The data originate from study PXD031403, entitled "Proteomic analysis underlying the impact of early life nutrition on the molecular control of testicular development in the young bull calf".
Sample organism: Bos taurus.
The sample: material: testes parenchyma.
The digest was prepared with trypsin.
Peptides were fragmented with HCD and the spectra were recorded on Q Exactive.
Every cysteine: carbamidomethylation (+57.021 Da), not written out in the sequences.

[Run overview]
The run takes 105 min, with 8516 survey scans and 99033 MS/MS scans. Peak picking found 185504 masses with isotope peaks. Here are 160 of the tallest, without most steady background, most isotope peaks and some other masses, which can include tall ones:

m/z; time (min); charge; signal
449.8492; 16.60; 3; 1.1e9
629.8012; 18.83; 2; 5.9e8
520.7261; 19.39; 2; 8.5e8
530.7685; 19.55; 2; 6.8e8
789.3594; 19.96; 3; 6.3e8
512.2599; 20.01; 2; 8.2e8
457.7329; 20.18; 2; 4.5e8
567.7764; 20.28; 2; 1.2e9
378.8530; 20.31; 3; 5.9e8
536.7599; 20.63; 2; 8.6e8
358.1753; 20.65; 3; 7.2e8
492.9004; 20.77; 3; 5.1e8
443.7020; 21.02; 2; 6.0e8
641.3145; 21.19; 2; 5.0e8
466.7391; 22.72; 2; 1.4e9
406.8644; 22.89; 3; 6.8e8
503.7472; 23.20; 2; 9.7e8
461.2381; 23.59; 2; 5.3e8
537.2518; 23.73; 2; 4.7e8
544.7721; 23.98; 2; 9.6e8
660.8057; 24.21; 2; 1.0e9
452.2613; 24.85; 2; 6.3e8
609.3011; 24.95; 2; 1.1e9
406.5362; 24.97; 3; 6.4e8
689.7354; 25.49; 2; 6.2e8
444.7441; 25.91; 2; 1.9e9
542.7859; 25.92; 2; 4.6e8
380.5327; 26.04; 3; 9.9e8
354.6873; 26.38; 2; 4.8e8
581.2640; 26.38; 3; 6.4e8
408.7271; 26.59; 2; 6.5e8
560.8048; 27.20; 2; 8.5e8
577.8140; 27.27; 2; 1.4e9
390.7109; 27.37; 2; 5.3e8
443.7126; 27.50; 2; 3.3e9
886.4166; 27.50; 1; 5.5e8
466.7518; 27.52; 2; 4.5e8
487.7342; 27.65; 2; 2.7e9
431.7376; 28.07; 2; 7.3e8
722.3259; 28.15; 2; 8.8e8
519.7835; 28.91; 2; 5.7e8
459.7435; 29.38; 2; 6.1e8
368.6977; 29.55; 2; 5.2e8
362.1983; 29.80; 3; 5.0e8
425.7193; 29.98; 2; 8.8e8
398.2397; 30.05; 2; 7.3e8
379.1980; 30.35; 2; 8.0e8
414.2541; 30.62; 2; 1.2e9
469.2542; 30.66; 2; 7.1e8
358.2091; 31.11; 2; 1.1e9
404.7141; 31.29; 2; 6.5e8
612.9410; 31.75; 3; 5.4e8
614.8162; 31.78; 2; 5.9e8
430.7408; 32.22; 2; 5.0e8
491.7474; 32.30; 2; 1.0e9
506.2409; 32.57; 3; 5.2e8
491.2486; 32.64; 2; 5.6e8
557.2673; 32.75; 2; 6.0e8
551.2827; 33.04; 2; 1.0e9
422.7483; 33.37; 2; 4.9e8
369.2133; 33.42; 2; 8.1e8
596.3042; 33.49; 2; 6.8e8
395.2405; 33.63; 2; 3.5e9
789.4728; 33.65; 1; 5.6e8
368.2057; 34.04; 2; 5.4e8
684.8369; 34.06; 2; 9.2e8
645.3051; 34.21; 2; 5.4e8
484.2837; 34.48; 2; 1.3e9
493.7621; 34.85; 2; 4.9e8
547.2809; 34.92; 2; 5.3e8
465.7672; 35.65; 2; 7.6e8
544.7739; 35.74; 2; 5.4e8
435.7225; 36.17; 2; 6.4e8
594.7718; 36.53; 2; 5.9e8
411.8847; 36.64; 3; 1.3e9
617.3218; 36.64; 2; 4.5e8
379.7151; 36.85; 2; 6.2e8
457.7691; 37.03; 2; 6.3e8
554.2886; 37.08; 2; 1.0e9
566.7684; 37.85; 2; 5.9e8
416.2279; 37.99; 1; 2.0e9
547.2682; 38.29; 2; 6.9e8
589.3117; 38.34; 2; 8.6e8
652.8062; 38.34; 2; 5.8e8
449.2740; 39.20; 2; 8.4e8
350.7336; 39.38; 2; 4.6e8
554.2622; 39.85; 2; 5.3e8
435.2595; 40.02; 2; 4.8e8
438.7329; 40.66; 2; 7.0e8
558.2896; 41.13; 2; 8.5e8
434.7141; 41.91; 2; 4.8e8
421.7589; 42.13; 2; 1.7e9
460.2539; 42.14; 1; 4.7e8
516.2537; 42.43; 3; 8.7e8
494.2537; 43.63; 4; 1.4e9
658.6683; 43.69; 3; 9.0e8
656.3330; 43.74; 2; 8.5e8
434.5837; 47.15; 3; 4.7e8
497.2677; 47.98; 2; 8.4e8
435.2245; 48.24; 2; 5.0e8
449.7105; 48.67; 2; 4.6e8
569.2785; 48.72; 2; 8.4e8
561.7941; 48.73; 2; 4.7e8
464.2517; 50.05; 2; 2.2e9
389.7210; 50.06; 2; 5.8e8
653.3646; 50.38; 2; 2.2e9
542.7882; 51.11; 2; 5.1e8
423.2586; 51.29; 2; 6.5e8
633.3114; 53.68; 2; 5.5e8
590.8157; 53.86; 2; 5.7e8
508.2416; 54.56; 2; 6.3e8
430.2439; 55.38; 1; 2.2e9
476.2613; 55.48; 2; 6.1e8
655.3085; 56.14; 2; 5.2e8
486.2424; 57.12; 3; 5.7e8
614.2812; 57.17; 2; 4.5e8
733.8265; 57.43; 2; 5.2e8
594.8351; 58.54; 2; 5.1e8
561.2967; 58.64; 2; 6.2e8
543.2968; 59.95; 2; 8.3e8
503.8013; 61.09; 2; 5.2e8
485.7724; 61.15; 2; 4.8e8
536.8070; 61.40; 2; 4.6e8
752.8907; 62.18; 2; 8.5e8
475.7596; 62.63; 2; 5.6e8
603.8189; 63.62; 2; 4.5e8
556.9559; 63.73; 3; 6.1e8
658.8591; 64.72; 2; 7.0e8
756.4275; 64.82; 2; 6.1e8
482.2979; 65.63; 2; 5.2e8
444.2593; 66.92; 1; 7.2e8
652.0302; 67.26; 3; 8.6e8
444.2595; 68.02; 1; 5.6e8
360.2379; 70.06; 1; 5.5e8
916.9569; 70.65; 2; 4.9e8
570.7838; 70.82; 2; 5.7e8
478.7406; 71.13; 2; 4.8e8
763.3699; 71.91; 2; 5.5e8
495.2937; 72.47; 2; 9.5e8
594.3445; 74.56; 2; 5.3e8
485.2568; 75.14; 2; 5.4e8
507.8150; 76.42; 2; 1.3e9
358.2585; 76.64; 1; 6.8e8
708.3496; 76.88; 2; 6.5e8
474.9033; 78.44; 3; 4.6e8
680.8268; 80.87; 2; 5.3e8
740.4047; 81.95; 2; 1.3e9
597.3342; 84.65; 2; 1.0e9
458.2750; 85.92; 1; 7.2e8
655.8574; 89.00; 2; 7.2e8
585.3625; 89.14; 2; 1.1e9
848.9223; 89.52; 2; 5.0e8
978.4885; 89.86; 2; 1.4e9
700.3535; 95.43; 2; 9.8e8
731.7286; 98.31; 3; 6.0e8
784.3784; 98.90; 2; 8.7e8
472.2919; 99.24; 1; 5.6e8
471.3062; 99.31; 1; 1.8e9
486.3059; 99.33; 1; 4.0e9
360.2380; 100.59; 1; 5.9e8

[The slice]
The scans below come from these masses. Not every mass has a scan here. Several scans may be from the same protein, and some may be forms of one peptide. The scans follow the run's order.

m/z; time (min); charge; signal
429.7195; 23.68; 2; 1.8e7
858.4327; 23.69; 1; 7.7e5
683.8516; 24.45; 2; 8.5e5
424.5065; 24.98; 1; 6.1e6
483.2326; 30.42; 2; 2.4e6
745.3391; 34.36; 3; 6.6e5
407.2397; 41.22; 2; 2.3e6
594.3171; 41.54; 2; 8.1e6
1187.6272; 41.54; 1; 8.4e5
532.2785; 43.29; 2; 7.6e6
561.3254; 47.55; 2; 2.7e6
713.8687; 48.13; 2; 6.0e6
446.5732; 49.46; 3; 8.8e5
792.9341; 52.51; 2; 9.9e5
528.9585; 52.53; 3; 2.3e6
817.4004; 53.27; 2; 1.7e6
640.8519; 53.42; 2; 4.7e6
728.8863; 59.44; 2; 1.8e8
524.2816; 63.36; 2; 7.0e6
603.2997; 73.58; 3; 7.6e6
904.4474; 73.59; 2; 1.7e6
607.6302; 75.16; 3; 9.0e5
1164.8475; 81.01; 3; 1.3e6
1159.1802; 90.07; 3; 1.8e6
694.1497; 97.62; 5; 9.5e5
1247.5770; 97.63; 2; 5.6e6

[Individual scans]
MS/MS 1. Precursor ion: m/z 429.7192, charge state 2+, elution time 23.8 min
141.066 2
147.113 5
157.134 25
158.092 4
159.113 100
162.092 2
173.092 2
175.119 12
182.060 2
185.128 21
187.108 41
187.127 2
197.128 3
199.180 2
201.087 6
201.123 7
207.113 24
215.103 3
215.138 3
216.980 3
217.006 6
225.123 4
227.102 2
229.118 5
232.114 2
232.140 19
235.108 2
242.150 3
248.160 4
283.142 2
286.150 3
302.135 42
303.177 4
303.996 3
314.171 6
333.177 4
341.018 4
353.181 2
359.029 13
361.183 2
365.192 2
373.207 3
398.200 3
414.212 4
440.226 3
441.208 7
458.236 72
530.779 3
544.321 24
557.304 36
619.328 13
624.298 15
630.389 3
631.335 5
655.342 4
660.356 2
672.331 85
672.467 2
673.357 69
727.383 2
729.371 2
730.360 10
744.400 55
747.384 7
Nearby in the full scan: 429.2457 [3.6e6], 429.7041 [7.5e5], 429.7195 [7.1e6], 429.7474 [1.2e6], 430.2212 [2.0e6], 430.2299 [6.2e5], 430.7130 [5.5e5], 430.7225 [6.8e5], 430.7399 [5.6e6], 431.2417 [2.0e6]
Fragment matches: y1-NH3+ 158.092; a2+ 159.113; y1+ 175.119; b2+ 187.108; int. VP 197.128; int. VD 215.103; int. PE 227.102; y2+ 232.140; b3+ 302.135; int. VDV 314.171; y3+ 361.183; y4-H2O+ 440.226; y4-NH3+ 441.208; y4+ 458.236; y5+ 557.304; y6+ 672.331
Peptide: SVDVPEGR
Confidence: 99%
Source protein: Isoamyl acetate-hydrolyzing esterase 1 homolog (IAH1, Q3SZ16)

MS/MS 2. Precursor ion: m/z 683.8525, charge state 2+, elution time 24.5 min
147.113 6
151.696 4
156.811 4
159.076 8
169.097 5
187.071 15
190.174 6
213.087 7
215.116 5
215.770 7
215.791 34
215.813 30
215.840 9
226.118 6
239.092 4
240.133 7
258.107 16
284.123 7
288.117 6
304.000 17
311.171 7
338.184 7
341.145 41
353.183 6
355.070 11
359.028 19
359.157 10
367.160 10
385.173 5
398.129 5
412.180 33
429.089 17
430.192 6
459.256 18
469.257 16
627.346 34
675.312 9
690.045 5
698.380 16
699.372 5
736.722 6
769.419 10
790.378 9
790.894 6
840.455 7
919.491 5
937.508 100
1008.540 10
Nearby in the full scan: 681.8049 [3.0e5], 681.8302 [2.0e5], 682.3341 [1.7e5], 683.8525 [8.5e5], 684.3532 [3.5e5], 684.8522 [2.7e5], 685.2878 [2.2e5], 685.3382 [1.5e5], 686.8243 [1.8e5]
Fragment matches: y1+ 147.113; a2+ 159.076; int. AP 169.097; b2+ 187.071; int. PAG 226.118; int. APA 240.133; b3+ 258.107; int. APAA 311.171; b4-H2O+ 341.145; b4+ 359.157; b5-H2O+ 412.180; b5+ 430.192; y5+ 459.256; y11++ 469.257; y7+ 627.346; y8+ 698.380; y9+ 769.419; y10+ 840.455; y11-H2O+ 919.491; y11+ 937.508; y12+ 1008.540
Peptide: DAATAPAAAPAPAGSK
Confidence: 99%
Source protein: Olfactomedin like 2A (OLFML2A, A0A3Q1M5N9)

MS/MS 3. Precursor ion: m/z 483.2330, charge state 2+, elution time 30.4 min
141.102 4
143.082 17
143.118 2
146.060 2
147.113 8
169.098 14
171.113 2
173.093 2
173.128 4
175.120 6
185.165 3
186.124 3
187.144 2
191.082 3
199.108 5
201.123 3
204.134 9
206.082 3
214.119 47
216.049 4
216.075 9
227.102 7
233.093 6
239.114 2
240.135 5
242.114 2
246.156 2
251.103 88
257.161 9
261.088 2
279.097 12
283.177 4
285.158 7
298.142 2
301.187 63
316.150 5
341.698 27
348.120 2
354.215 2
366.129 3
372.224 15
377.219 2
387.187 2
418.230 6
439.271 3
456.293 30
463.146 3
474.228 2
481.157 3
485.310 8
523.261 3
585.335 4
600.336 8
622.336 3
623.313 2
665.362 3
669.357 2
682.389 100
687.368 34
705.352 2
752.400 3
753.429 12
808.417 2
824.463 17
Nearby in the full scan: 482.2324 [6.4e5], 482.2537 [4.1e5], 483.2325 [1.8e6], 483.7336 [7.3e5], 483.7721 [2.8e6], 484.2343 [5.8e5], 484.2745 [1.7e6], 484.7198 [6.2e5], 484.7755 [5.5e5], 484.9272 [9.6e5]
Fragment matches: y1+ 147.113; y2-H2O+ 186.124; y2+ 204.134; a2+ 251.103; b2-H2O+ 261.088; b2+ 279.097; y3-H2O+ 283.177; int. SDI-H2O 298.142; y3+ 301.187; int. SDI 316.150; b3-H2O+ 348.120; y4-H2O+ 354.215; b3+ 366.129; y4+ 372.224; int. SDIA 387.187; b4-H2O+ 463.146; p-H2O++ 474.228; b4+ 481.157; y5+ 485.310; y6+ 600.336; y7-H2O+ 669.357; y7+ 687.368
Peptide: DYSDIAPGK
Confidence: 99%
Source protein: General transcription factor IIE subunit 2 (GTF2E2, Q2KJF9)
Probable co-eluting peptide: AAAAPEPLAR (2+), giving b2+ 143.082; y1+ 175.120; b3+ 214.119; y2+ 246.156; b4+ 285.158; y4+ 456.293; y5+ 585.335; y6+ 682.389; y7+ 753.429; y8+ 824.463

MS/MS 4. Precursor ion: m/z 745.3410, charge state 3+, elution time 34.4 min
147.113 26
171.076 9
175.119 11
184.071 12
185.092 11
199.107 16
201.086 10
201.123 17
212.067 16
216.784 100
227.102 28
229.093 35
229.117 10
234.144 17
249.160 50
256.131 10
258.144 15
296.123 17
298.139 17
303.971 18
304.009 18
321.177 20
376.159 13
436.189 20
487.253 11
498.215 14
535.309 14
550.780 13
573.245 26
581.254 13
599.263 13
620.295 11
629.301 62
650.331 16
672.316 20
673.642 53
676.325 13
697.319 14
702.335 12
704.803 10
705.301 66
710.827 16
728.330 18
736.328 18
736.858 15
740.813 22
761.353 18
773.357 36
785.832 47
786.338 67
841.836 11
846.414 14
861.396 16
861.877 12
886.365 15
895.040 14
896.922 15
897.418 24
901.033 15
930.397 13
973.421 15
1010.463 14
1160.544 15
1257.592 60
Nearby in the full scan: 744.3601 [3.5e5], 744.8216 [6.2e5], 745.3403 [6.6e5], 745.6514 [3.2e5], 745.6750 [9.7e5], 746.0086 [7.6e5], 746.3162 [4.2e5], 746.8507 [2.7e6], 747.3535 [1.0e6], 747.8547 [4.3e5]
Fragment matches: y1+ 147.113; y2-H2O+ 258.144; int. PEA 298.139; y3+ 436.189; int. TVHC 498.215; y4+ 573.245; y11-H2O++ 620.295; y11++ 629.301; y5+ 672.316; y18+++ 673.642; y12++ 710.827; y13++ 761.353; y6+ 773.357; y15++ 861.396; y16++ 896.922; y16++ isotope 897.418; y10+ 1160.544; y11+ 1257.592
Peptide: AGSPEAAETYPSSNVTVHCEK
Confidence: 99%
Source protein: Remodeling and spacing factor 1 (RSF1, A0AAA9T3P5)

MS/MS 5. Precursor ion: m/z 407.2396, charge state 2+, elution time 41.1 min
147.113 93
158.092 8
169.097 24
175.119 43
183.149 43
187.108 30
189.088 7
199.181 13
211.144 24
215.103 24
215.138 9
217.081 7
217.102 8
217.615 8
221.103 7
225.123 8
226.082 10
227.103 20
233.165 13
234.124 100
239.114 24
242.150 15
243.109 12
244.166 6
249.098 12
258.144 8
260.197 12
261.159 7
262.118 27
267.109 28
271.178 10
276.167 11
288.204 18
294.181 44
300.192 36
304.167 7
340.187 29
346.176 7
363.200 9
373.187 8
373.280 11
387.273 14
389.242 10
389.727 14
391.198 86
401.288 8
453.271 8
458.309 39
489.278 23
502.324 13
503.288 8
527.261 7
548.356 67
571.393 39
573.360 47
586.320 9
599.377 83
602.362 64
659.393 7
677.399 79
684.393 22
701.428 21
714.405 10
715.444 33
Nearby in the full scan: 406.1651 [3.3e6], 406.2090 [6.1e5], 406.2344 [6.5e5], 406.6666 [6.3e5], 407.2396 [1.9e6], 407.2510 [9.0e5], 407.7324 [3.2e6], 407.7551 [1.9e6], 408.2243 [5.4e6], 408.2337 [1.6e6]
Fragment matches: y1+ 147.113; a2+ 187.108; b2+ 215.103; y2+ 260.197; y5++ 300.192; int. PEI 340.187; y3+ 373.280; int. PEIL 453.271; y4+ 502.324; y5+ 599.377; y6+ 714.405
Peptide: VDPEILK
Confidence: 99%
Source protein: Remodeling and spacing factor 1 (RSF1, A0AAA9T3P5)

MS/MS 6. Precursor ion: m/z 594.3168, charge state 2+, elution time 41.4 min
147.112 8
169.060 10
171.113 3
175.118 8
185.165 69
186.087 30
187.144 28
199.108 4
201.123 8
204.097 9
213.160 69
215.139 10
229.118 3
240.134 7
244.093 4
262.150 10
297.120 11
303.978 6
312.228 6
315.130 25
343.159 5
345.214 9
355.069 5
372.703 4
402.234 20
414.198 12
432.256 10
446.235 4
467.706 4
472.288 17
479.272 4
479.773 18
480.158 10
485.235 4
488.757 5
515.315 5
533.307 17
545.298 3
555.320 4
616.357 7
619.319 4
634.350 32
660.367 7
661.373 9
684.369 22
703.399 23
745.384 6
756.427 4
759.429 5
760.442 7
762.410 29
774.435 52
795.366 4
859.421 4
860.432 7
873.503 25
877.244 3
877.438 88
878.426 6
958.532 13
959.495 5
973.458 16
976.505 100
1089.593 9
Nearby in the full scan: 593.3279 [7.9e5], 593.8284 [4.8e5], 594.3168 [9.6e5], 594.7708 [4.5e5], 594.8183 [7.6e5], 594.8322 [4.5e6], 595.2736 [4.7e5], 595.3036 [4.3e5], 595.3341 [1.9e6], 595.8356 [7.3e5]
Fragment matches: y1+ 147.112; b2-H2O+ 169.060; b3-H2O+ 297.120; b3+ 315.130; y3+ 345.214; y4+ 402.234; b4+ 414.198; b5+ 485.235; y5+ 515.315; y6+ 616.357; y7+ 703.399; y8-H2O+ 756.427; y8+ 774.435; y9+ 873.503
Peptide: (ac)-SGQVASTLGPTK
Confidence: 99%
Source protein: GAGE domain-containing protein (A0A3Q1LUN0)

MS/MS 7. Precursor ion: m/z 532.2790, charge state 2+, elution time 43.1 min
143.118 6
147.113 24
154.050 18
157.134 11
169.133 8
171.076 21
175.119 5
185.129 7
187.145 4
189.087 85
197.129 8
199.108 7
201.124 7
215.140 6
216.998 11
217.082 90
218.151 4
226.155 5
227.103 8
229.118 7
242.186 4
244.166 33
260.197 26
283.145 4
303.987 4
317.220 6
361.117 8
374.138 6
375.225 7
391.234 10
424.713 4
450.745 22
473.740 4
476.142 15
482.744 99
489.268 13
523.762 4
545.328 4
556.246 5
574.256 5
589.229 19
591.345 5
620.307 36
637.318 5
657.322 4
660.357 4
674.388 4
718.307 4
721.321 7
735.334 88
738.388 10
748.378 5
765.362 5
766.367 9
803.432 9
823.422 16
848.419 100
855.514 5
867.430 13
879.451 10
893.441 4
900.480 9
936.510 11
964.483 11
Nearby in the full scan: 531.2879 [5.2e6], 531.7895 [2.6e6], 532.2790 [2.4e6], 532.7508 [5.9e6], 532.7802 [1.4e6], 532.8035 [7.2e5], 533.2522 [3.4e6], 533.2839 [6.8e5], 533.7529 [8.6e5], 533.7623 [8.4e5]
Fragment matches: y1+ 147.113; a2+ 169.133; b2+ 197.129; y2-H2O+ 226.155; y2+ 244.166; int. PEM(ox) 374.138; y3+ 391.234; y8-CH4SO++ 450.745; y8-H2O++ 473.740; y8++ 482.744; p-NH3++ 523.762; b5-H2O+ 556.246; b5+ 574.256; y5+ 591.345; y6-CH4SO+ 674.388; int. PEM(ox)TVF 721.321; y6+ 738.388; y7-CH4SO+ 803.432; y7+ 867.430; y8-CH4SO+ 900.480; y8+ 964.483
Peptide: VPEM(ox)TVFPK
Confidence: 99%
Source protein: a variant or close relative of MHC lymphocyte antigen (MHC LA DQA alpha-5, Q30301)
Probable co-eluting peptide: SEIDMNDIK (2+), giving b2+ 217.082; y2+ 260.197; y3+ 375.225; y4+ 489.268; y5+ 620.307; y6+ 735.334; y7+ 848.419

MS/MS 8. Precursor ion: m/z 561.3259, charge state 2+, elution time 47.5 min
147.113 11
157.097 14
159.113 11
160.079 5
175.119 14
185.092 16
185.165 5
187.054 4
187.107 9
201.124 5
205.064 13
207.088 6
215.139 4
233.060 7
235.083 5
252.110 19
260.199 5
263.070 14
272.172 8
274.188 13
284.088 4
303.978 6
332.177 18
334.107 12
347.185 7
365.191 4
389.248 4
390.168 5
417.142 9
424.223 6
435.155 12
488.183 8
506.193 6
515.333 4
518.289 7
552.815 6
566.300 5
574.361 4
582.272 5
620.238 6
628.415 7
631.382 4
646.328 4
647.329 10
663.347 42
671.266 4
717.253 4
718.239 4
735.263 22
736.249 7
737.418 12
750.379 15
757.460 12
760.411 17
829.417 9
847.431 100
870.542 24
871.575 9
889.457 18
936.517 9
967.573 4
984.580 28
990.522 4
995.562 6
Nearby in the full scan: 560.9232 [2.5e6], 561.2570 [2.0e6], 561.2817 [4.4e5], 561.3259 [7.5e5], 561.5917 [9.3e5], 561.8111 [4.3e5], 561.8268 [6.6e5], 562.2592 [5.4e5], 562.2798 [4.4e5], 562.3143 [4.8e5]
Fragment matches: y1+ 175.119; b2-NH3+ 235.083; b2+ 252.110; b3-H2O+ 347.185; b3+ 365.191; y4+ 515.333; p-NH3++ 552.815; y5+ 628.415; y6+ 757.460; y7+ 870.542; y8+ 984.580
Peptide: HNLEIVIQR
Confidence: 85%
Next best: HNLEVLIQR (15%)
Source protein: MHC lymphocyte antigen (MHC LA DQA alpha-5, Q30301)

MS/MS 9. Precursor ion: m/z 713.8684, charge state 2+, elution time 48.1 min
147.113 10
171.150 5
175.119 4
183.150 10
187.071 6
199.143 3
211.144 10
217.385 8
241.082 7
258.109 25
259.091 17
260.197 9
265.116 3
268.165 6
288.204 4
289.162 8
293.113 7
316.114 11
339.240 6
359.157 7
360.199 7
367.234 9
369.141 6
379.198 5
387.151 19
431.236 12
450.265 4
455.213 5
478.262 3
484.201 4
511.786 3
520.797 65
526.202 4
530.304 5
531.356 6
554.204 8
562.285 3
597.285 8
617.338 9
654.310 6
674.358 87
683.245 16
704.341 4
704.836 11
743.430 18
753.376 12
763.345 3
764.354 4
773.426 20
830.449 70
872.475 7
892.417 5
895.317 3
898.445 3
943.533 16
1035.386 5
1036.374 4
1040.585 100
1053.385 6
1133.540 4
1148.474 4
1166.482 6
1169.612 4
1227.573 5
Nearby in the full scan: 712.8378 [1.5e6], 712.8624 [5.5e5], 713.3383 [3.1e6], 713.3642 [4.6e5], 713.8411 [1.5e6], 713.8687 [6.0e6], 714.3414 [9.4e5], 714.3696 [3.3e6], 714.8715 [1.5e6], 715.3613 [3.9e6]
Fragment matches: y1+ 175.119; int. PL-CO 183.150; int. GE 187.071; int. PL 211.144; int. EE-H2O 241.082; b3+ 258.109; int. EE 259.091; int. PLG 268.165; y3+ 289.162; int. GEE 316.114; a4+ 359.157; y4+ 360.199; int. PLGV 367.234; b4-H2O+ 369.141; b4+ 387.151; y5+ 431.236; b5+ 484.201; y12-H2O++ 511.786; y12++ 520.797; y6+ 530.304; b6+ 597.285; y7+ 617.338; b7+ 654.310; y8+ 674.358; b8+ 753.376; y9+ 773.426; y10+ 830.449; y11+ 943.533; y12+ 1040.585
Peptide: AGEEPLGVGSVAAGGR
Confidence: 99%
Source protein: Histidine--tRNA ligase, cytoplasmic (HARS1, Q2KI84)

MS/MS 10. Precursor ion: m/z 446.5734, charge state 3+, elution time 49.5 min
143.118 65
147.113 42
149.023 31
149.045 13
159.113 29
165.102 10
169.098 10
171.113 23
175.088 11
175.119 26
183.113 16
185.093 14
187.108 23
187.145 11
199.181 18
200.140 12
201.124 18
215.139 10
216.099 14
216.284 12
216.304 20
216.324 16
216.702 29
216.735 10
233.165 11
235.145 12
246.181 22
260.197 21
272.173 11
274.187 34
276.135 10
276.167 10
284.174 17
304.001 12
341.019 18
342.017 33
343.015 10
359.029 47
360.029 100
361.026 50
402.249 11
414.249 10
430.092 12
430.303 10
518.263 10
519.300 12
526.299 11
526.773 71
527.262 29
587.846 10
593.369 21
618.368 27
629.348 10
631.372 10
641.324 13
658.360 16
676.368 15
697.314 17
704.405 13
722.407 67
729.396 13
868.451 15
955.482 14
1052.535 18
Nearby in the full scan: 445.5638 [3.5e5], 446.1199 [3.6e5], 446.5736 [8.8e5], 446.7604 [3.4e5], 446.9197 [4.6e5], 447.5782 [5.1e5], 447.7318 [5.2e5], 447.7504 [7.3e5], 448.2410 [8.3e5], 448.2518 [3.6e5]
Fragment matches: y1+ 147.113; a2+ 159.113; b2-H2O+ 169.098; b2+ 187.108; y2+ 284.174; y9-NH3++ 518.263; y4+ 526.299; y9++ 526.773; y5+ 641.324; y7+ 868.451; y8+ 955.482; y9+ 1052.535
Peptide: VSVPSNLDLEHK
Confidence: 99%
Source protein: Kinectin 1 (KTN1, A0AAA9SRI4)

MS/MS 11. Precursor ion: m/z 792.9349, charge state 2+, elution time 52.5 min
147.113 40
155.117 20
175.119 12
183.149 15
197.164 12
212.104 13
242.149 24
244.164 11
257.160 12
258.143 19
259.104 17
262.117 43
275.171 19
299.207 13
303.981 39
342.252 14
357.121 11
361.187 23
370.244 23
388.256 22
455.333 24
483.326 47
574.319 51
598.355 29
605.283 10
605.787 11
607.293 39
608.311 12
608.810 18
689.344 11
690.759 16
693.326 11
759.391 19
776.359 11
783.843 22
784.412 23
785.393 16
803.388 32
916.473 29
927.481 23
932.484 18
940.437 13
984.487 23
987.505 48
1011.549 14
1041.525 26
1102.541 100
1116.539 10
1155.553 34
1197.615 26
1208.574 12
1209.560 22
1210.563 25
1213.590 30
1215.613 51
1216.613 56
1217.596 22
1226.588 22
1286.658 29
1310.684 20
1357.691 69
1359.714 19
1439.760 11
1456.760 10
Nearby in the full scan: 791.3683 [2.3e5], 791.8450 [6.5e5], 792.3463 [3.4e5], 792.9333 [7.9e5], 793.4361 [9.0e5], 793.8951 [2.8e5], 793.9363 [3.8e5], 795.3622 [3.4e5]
Fragment matches: y1+ 147.113; int. LQ 242.149; y2-H2O+ 257.160; y2-NH3+ 258.143; y2+ 275.171; b3+ 299.207; a4+ 342.252; b4+ 370.244; y3+ 388.256; a5+ 455.333; b5+ 483.326; y5+ 574.319; b6+ 598.355; y11++ 608.311; y11++ isotope 608.810; y6+ 689.344; p-NH3++ 784.412; y7+ 803.388; y8+ 916.473; y9+ 987.505; b10+ 1011.549; y10+ 1102.541; b12+ 1197.615; y11+ 1215.613; y11+ isotope 1216.613; y12+ 1286.658; b13+ 1310.684; y13+ 1357.691; y14+ 1456.760
Peptide: KVAAIDALNDGELQK
Confidence: 99%
Source protein: Heat shock 70kD protein binding protein (ST13, A7E3S8)

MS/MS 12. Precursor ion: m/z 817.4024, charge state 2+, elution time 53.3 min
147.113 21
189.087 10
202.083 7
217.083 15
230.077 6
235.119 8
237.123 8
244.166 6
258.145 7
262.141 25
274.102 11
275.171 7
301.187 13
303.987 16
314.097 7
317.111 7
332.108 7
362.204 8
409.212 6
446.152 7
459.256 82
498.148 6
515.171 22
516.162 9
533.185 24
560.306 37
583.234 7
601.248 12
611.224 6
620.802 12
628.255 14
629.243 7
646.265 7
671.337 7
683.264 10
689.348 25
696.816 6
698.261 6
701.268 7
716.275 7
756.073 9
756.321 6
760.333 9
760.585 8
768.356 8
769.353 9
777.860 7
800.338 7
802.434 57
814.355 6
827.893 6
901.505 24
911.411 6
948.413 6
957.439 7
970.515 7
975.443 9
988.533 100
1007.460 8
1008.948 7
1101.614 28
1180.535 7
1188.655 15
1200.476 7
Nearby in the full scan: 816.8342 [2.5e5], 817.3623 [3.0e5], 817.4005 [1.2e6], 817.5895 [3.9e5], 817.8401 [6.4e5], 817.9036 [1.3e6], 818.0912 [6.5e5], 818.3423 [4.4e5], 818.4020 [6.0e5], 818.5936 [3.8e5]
Fragment matches: y1+ 147.113; a2+ 189.087; int. NS 202.083; b2+ 217.083; int. DN 230.077; y2-NH3+ 258.145; y2+ 275.171; b3-H2O+ 314.097; int. DNS 317.111; b3+ 332.108; y3+ 362.204; b4+ 446.152; y4+ 459.256; b5-H2O+ 515.171; b5-NH3+ 516.162; b5+ 533.185; y5+ 560.306; b6-H2O+ 628.255; b6-NH3+ 629.243; b6+ 646.265; y6-H2O+ 671.337; y6+ 689.348; b7-NH3+ 716.275; y7+ 802.434; b8-H2O+ 814.355; y8+ 901.505; y9-H2O+ 970.515; y9+ 988.533; y10+ 1101.614; y11+ 1188.655
Peptide: DTDNSISVLETPSQK
Confidence: 99%
Source protein: Remodeling and spacing factor 1 (RSF1, A0AAA9T3P5)

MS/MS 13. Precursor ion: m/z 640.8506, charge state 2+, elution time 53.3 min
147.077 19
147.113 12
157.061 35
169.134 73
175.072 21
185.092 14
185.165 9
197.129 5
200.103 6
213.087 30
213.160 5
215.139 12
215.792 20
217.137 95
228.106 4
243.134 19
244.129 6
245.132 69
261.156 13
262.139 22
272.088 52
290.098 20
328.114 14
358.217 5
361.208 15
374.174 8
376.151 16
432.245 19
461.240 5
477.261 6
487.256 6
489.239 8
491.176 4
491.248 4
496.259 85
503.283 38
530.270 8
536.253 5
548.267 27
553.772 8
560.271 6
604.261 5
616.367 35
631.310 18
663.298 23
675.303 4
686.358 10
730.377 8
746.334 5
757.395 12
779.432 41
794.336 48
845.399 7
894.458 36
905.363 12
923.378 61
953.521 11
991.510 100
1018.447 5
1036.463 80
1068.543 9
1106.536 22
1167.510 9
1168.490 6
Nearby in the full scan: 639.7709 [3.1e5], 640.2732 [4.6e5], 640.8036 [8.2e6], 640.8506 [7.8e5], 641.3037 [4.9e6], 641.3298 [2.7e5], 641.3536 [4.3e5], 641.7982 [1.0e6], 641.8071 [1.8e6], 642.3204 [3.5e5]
Fragment matches: a2+ 185.165; b2+ 213.160; y11++ 477.261; y6+ 530.270; y8+ 686.358; y9+ 757.395; y11+ 953.521; y12+ 1068.543
Peptide: LVDPVAGVGGPGSR
Confidence: 90%
Source protein: CD2 antigen cytoplasmic tail-binding protein 2 (CD2BP2, A0AAA9T3B8)
Probable co-eluting peptide: LMIEMDGTENK (2+), giving y1+ 147.113; b2+ 245.132; y2+ 261.156; b3+ 358.217; b4+ 487.256; y4+ 491.248; y5+ 548.267; y6+ 663.298; y7+ 794.336; y8+ 923.378; y9+ 1036.463; y10+ 1167.510

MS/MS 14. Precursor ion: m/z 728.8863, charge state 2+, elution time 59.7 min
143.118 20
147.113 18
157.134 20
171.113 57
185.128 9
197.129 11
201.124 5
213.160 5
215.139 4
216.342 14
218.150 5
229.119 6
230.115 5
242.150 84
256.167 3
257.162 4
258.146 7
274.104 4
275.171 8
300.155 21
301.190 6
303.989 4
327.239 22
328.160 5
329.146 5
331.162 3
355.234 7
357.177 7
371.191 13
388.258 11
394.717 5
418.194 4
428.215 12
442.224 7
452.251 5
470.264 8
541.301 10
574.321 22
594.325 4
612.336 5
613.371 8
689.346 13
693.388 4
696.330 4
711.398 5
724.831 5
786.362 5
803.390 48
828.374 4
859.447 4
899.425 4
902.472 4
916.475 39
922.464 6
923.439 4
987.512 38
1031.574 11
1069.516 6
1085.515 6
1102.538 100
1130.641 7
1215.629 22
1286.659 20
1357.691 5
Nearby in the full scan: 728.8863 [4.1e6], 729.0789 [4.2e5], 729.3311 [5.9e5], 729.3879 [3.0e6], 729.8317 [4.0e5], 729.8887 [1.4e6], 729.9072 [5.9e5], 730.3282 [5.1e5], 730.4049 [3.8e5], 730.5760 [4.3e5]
Compared with scan 11, the neutral mass is about 128.10 Da lighter. Shared peaks include scan 11's y6+, y7+, y8+, y9+, y10+, y11+, y12+ and y13+. Moved by the same mass: that scan's b3+ to 171.113 (b2+ here), b4+ to 242.150 (b3+ here), b5+ to 355.234 (b4+ here), b6+ to 470.264 (b5+ here), b12+ to 1069.516 (b11+ here).
Fragment matches: a2+ 143.118; y1+ 147.113; int. AI-CO 157.134; b2+ 171.113; int. AI 185.128; int. ID-CO 201.124; int. ID 229.119; b3+ 242.150; int. AAI 256.167; y2-H2O+ 257.162; y2-NH3+ 258.146; y2+ 275.171; int. AID 300.155; a4+ 327.239; b4+ 355.234; int. ELQ 371.191; y3+ 388.258; int. GELQ 428.215; b5-H2O+ 452.251; b5+ 470.264; b6+ 541.301; y5+ 574.321; y6+ 689.346; y7-NH3+ 786.362; y7+ 803.390; y8+ 916.475; b10-H2O+ 922.464; b10-NH3+ 923.439; y9+ 987.512; b11+ 1069.516; y10-NH3+ 1085.515; y10+ 1102.538; y11+ 1215.629; y12+ 1286.659; y13+ 1357.691
Peptide: VAAIDALNDGELQK
Confidence: 99%
Source protein: Heat shock 70kD protein binding protein (ST13, A7E3S8)

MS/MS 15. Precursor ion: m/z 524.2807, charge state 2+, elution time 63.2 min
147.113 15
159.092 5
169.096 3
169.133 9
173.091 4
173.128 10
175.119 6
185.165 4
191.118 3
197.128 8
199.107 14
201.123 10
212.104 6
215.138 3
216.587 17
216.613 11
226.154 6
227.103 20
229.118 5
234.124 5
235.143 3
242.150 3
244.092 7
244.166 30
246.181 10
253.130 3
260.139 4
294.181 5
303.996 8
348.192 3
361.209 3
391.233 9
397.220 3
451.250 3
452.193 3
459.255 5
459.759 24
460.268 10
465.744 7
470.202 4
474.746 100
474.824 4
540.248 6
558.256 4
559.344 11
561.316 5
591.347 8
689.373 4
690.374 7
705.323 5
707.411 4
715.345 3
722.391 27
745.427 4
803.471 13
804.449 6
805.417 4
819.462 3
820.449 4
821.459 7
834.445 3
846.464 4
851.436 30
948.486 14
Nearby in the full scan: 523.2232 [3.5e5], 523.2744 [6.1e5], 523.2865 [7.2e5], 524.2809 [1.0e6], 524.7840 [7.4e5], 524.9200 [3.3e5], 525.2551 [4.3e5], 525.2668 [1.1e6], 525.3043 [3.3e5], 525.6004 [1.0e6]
Relative to scan 7, this peptide measures about 16.00 Da lighter. Recurring here: that scan's b2+, y1+, y2+, y3+ and y5+. Moved by the same mass, divided by the ion's charge: scan 7's b5+ to 558.256, y6+ to 722.391, y7+ to 851.436, y8+ to 948.486, y8++ to 474.746.
Fragment matches: y1+ 147.113; a2+ 169.133; int. TV-CO 173.128; b2+ 197.128; int. PE-CO 199.107; int. TV 201.123; y2-H2O+ 226.154; int. PE 227.103; y2+ 244.166; int. TVF 348.192; y3+ 391.233; y8-H2O++ 465.744; y8++ 474.746; b5-H2O+ 540.248; b5+ 558.256; y5+ 591.347; int. PEMTVF 705.323; y6+ 722.391; y7+ 851.436; y8+ 948.486
Peptide: VPEMTVFPK
Confidence: 99%
Source protein: a variant or close relative of MHC lymphocyte antigen (MHC LA DQA alpha-5, Q30301)

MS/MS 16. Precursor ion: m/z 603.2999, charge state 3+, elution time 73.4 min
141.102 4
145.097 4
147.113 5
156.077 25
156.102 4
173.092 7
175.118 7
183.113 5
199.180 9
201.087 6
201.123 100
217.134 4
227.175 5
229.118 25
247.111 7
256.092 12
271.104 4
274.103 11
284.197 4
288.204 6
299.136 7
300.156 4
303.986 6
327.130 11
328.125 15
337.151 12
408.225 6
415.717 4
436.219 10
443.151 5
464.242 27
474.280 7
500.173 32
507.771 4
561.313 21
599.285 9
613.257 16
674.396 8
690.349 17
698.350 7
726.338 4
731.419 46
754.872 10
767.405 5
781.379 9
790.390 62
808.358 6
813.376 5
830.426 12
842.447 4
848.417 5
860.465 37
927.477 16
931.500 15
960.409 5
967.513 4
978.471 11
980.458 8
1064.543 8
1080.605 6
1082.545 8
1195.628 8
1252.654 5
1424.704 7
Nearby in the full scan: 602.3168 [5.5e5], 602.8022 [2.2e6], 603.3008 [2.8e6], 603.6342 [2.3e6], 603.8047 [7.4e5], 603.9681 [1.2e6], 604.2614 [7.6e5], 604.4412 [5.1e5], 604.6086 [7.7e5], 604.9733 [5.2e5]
Fragment matches: y1+ 156.077; int. AE-CO 173.092; int. LL-CO 199.180; int. AE 201.087; a2+ 201.123; int. LL 227.175; b2+ 229.118; y2+ 271.104; int. LLG 284.197; b3+ 300.156; y3+ 328.125; y4+ 443.151; y5+ 500.173; y6+ 613.257; y13++ 690.349; y7+ 726.338; y14++ 754.872; y15-H2O++ 781.379; y15++ 790.390; y8+ 813.376; b10-H2O+ 1064.543; b10+ 1082.545; b11+ 1195.628
Peptide: DIAEARPELSLLGDGDH
Confidence: 99%
Source protein: Isoamyl acetate-hydrolyzing esterase 1 homolog (IAH1, Q3SZ16)
Probable co-eluting peptide: GDTAEGLSWLR (2+), giving y1+ 175.118; b3+ 274.103; y2+ 288.204; y3+ 474.280; y4+ 561.313; y5+ 674.396; y6+ 731.419; y7+ 860.465; y8+ 931.500

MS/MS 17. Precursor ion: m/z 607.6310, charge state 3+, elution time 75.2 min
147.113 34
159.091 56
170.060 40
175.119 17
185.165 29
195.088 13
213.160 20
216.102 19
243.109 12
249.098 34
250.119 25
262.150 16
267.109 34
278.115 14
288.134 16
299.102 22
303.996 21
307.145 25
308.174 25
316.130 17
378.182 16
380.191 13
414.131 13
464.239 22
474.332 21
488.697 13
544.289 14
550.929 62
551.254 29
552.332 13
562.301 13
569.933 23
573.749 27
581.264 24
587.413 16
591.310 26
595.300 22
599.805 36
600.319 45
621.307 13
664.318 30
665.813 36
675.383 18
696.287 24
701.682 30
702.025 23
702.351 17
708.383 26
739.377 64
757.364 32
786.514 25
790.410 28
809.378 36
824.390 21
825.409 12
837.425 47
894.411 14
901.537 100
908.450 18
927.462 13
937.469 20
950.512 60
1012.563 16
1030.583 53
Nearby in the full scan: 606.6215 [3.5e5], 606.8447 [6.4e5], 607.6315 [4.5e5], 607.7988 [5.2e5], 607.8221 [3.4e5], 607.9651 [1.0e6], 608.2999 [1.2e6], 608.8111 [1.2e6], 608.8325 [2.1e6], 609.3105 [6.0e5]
Fragment matches: y1+ 147.113; immonium W 159.091; y2+ 307.145; b3+ 308.174; y3+ 378.182; y8++ 464.239; y14+++ 550.929; y5+ 562.301; y15+++ 569.933; b10++ 573.749; y11++ 599.805; y12++ 664.318; b12++ 665.813; y6+ 675.383; y13++ 757.364; y7+ 790.410; b8+ 894.411; y8+ 927.462
Peptide: LGHWEEAAHDLALACK
Confidence: 99%
Source protein: Heat shock 70kD protein binding protein (ST13, A7E3S8)

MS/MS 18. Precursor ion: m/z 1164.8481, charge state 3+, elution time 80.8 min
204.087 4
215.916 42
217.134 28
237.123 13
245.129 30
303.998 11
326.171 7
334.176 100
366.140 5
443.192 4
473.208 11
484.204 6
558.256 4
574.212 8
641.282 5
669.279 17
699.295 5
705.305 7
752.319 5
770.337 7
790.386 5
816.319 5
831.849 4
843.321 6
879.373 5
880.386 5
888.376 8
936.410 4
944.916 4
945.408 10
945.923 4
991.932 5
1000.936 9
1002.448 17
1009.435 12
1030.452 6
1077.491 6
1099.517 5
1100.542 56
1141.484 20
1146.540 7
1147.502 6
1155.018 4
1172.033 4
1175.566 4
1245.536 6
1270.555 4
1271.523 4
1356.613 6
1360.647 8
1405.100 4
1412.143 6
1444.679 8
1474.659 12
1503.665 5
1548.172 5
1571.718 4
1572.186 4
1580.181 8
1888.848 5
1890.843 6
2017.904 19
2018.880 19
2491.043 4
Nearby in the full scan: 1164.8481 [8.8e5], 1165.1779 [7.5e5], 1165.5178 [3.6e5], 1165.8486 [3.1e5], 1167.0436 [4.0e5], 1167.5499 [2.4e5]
Fragment matches: y2+ 237.123; int. EPV 326.171; y3+ 334.176; int. PVEM(ox) 473.208; int. PEAGE 484.204; b7+ 574.212; b15++ 752.319; b10+ 843.321; b18-H2O++ 879.373; b18++ 888.376; b19-NH3++ 936.410; b19++ 944.916; b20-NH3++ 1000.936; y10+ 1002.448; b20++ 1009.435; b23++ 1172.033; b24++ 1245.536; y14+ 1474.659; b19+ 1888.848; b20+ 2017.904
Peptide: TGGEGGDGPDVREEFASNIEPVEM(ox)PEAGEGQPFA via the M+1 peak
Confidence: 80%
Next best: TGGEGGDGPDVREEFASNIEP(ox)VEMPEAGEGQPFA via the M+1 peak (10%)
Source protein: a variant or close relative of GAGE domain-containing protein (A0A3Q1LUN0)

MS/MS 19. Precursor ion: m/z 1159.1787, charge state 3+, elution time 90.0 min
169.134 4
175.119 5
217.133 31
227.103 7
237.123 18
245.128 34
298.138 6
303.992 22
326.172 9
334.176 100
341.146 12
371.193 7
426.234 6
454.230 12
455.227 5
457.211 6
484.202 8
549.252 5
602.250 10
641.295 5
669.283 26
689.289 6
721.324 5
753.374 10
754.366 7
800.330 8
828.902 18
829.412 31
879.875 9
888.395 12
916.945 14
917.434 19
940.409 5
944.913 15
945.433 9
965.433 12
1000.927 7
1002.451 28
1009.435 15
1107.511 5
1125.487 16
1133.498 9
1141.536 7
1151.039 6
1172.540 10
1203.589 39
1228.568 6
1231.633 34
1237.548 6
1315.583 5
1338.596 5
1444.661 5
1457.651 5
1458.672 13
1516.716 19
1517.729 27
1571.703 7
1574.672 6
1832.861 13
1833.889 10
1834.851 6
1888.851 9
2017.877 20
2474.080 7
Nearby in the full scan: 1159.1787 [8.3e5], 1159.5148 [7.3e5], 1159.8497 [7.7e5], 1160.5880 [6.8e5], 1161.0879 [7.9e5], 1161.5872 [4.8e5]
Fragment matches: y2+ 237.123; int. PEA 298.138; int. EPV 326.172; y3+ 334.176; int. NIEP 454.230; int. PVEM 457.211; int. PEAGE 484.202; b18-NH3++ 879.875; b19++ 944.913; b20-NH3++ 1000.927; y10+ 1002.451; b20++ 1009.435; b22++ 1107.511; y11+ 1133.498; b24++ 1237.548; y14+ 1458.672; b31++ 1571.703; b16+ 1574.672; b19+ 1888.851; b20+ 2017.877; b24+ 2474.080
Peptide: TGGEGGDGPDVREEFASNIEPVEMPEAGEGQPFA
Confidence: 60%
Source protein: a variant or close relative of GAGE domain-containing protein (A0A3Q1LUN0), if the peptide is right

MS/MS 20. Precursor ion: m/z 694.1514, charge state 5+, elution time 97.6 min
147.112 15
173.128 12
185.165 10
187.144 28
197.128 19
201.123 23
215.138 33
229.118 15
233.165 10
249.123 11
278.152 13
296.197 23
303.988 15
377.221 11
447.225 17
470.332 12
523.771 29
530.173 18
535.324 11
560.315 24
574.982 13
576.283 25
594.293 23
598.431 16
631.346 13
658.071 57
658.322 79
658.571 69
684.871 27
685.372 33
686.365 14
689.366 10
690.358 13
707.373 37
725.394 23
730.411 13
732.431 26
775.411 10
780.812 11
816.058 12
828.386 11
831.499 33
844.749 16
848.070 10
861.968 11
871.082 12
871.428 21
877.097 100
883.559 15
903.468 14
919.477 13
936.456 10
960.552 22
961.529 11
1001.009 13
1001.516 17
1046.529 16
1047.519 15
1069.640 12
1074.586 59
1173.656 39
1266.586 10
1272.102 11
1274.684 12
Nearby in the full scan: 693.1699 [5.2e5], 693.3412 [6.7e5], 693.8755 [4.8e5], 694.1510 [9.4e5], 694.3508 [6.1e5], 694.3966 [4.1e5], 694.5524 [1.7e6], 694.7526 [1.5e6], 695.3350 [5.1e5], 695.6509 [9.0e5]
Fragment matches: y1+ 147.112; a2+ 173.128; y3++ 187.144; b2+ 201.123; y4+ 470.332; int. PSDDD 530.173; y9++ 535.324; b5-H2O+ 560.315; y14+++ 574.982; y5+ 598.431; b6-H2O+ 707.373; b6+ 725.394; y21+++ 844.749; y14++ 861.968; y22+++ 877.097; y8+ 883.559; y15++ 919.477; y16++ 1001.009; y16++ isotope 1001.516; y9+ 1069.640; y21++ 1266.586
Peptide: ISYLTFLPSDDDVYDCKVEHWGLDKPLLK
Confidence: 90%
Source protein: MHC lymphocyte antigen (MHC LA DQA alpha-5, Q30301)
Probable co-eluting peptide: ITVNEVELLVMK (2+), giving b2+ 215.138; y2+ 278.152; y3+ 377.221; y6+ 732.431; y7+ 831.499; y9+ 1074.586; y10+ 1173.656

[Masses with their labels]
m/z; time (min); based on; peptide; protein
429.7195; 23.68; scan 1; SVDVPEGR; IAH1
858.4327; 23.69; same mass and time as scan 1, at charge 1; SVDVPEGR; IAH1
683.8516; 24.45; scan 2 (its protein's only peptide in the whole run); DAATAPAAAPAPAGSK; OLFML2A (rests on one peptide)
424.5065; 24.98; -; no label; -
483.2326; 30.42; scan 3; DYSDIAPGK; GTF2E2
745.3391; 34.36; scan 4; AGSPEAAETYPSSNVTVHCEK; RSF1
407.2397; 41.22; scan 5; VDPEILK; RSF1
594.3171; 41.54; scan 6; (ac)-SGQVASTLGPTK; GAGE domain-containing protein (A0A3Q1LUN0)
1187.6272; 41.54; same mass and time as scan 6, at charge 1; (ac)-SGQVASTLGPTK; GAGE domain-containing protein (A0A3Q1LUN0)
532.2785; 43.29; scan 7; VPEM(ox)TVFPK; a variant or close relative of MHC LA DQA alpha-5
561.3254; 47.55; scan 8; HNLEIVIQR; MHC LA DQA alpha-5
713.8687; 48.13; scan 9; AGEEPLGVGSVAAGGR; HARS1
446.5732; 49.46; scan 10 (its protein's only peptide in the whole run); VSVPSNLDLEHK; KTN1 (rests on one peptide)
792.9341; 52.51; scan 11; KVAAIDALNDGELQK; ST13
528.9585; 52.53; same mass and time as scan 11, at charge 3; KVAAIDALNDGELQK; ST13
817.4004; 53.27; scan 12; DTDNSISVLETPSQK; RSF1
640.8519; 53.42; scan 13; LVDPVAGVGGPGSR; CD2BP2
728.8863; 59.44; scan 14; VAAIDALNDGELQK; ST13
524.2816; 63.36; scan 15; VPEMTVFPK; a variant or close relative of MHC LA DQA alpha-5
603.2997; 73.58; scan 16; DIAEARPELSLLGDGDH; IAH1
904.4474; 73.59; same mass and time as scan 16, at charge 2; DIAEARPELSLLGDGDH; IAH1
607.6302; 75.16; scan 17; LGHWEEAAHDLALACK; ST13
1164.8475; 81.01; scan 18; TGGEGGDGPDVREEFASNIEPVEM(ox)PEAGEGQPFA via the M+1 peak (site uncertain); a variant or close relative of GAGE domain-containing protein (A0A3Q1LUN0)
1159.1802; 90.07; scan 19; TGGEGGDGPDVREEFASNIEPVEMPEAGEGQPFA (uncertain); a variant or close relative of GAGE domain-containing protein (A0A3Q1LUN0), if the peptide is right
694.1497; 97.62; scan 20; ISYLTFLPSDDDVYDCKVEHWGLDKPLLK; MHC LA DQA alpha-5
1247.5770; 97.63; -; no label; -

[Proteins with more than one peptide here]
- Scans 1 and 16: 2 peptides of Isoamyl acetate-hydrolyzing esterase 1 homolog (IAH1, Q3SZ16). These scans cover residues 120-127 and 233-249 of its 249 residues.
- Scans 4, 5 and 12: 3 peptides of Remodeling and spacing factor 1 (RSF1, A0AAA9T3P5). These scans cover residues 553-567, 658-678 and 699-705 of its 1473 residues.
- Scans 6 and 18: 2 peptides of GAGE domain-containing protein (A0A3Q1LUN0) or of its close relatives. Scan 19 may belong here too.
- Scans 7, 8, 15 and 20: 3 peptides of MHC lymphocyte antigen (MHC LA DQA alpha-5, Q30301) or of its close relatives.
- Scans 11, 14 and 17: 3 peptides of Heat shock 70kD protein binding protein (ST13, A7E3S8). These scans cover residues 118-132 and 195-210 of its 369 residues.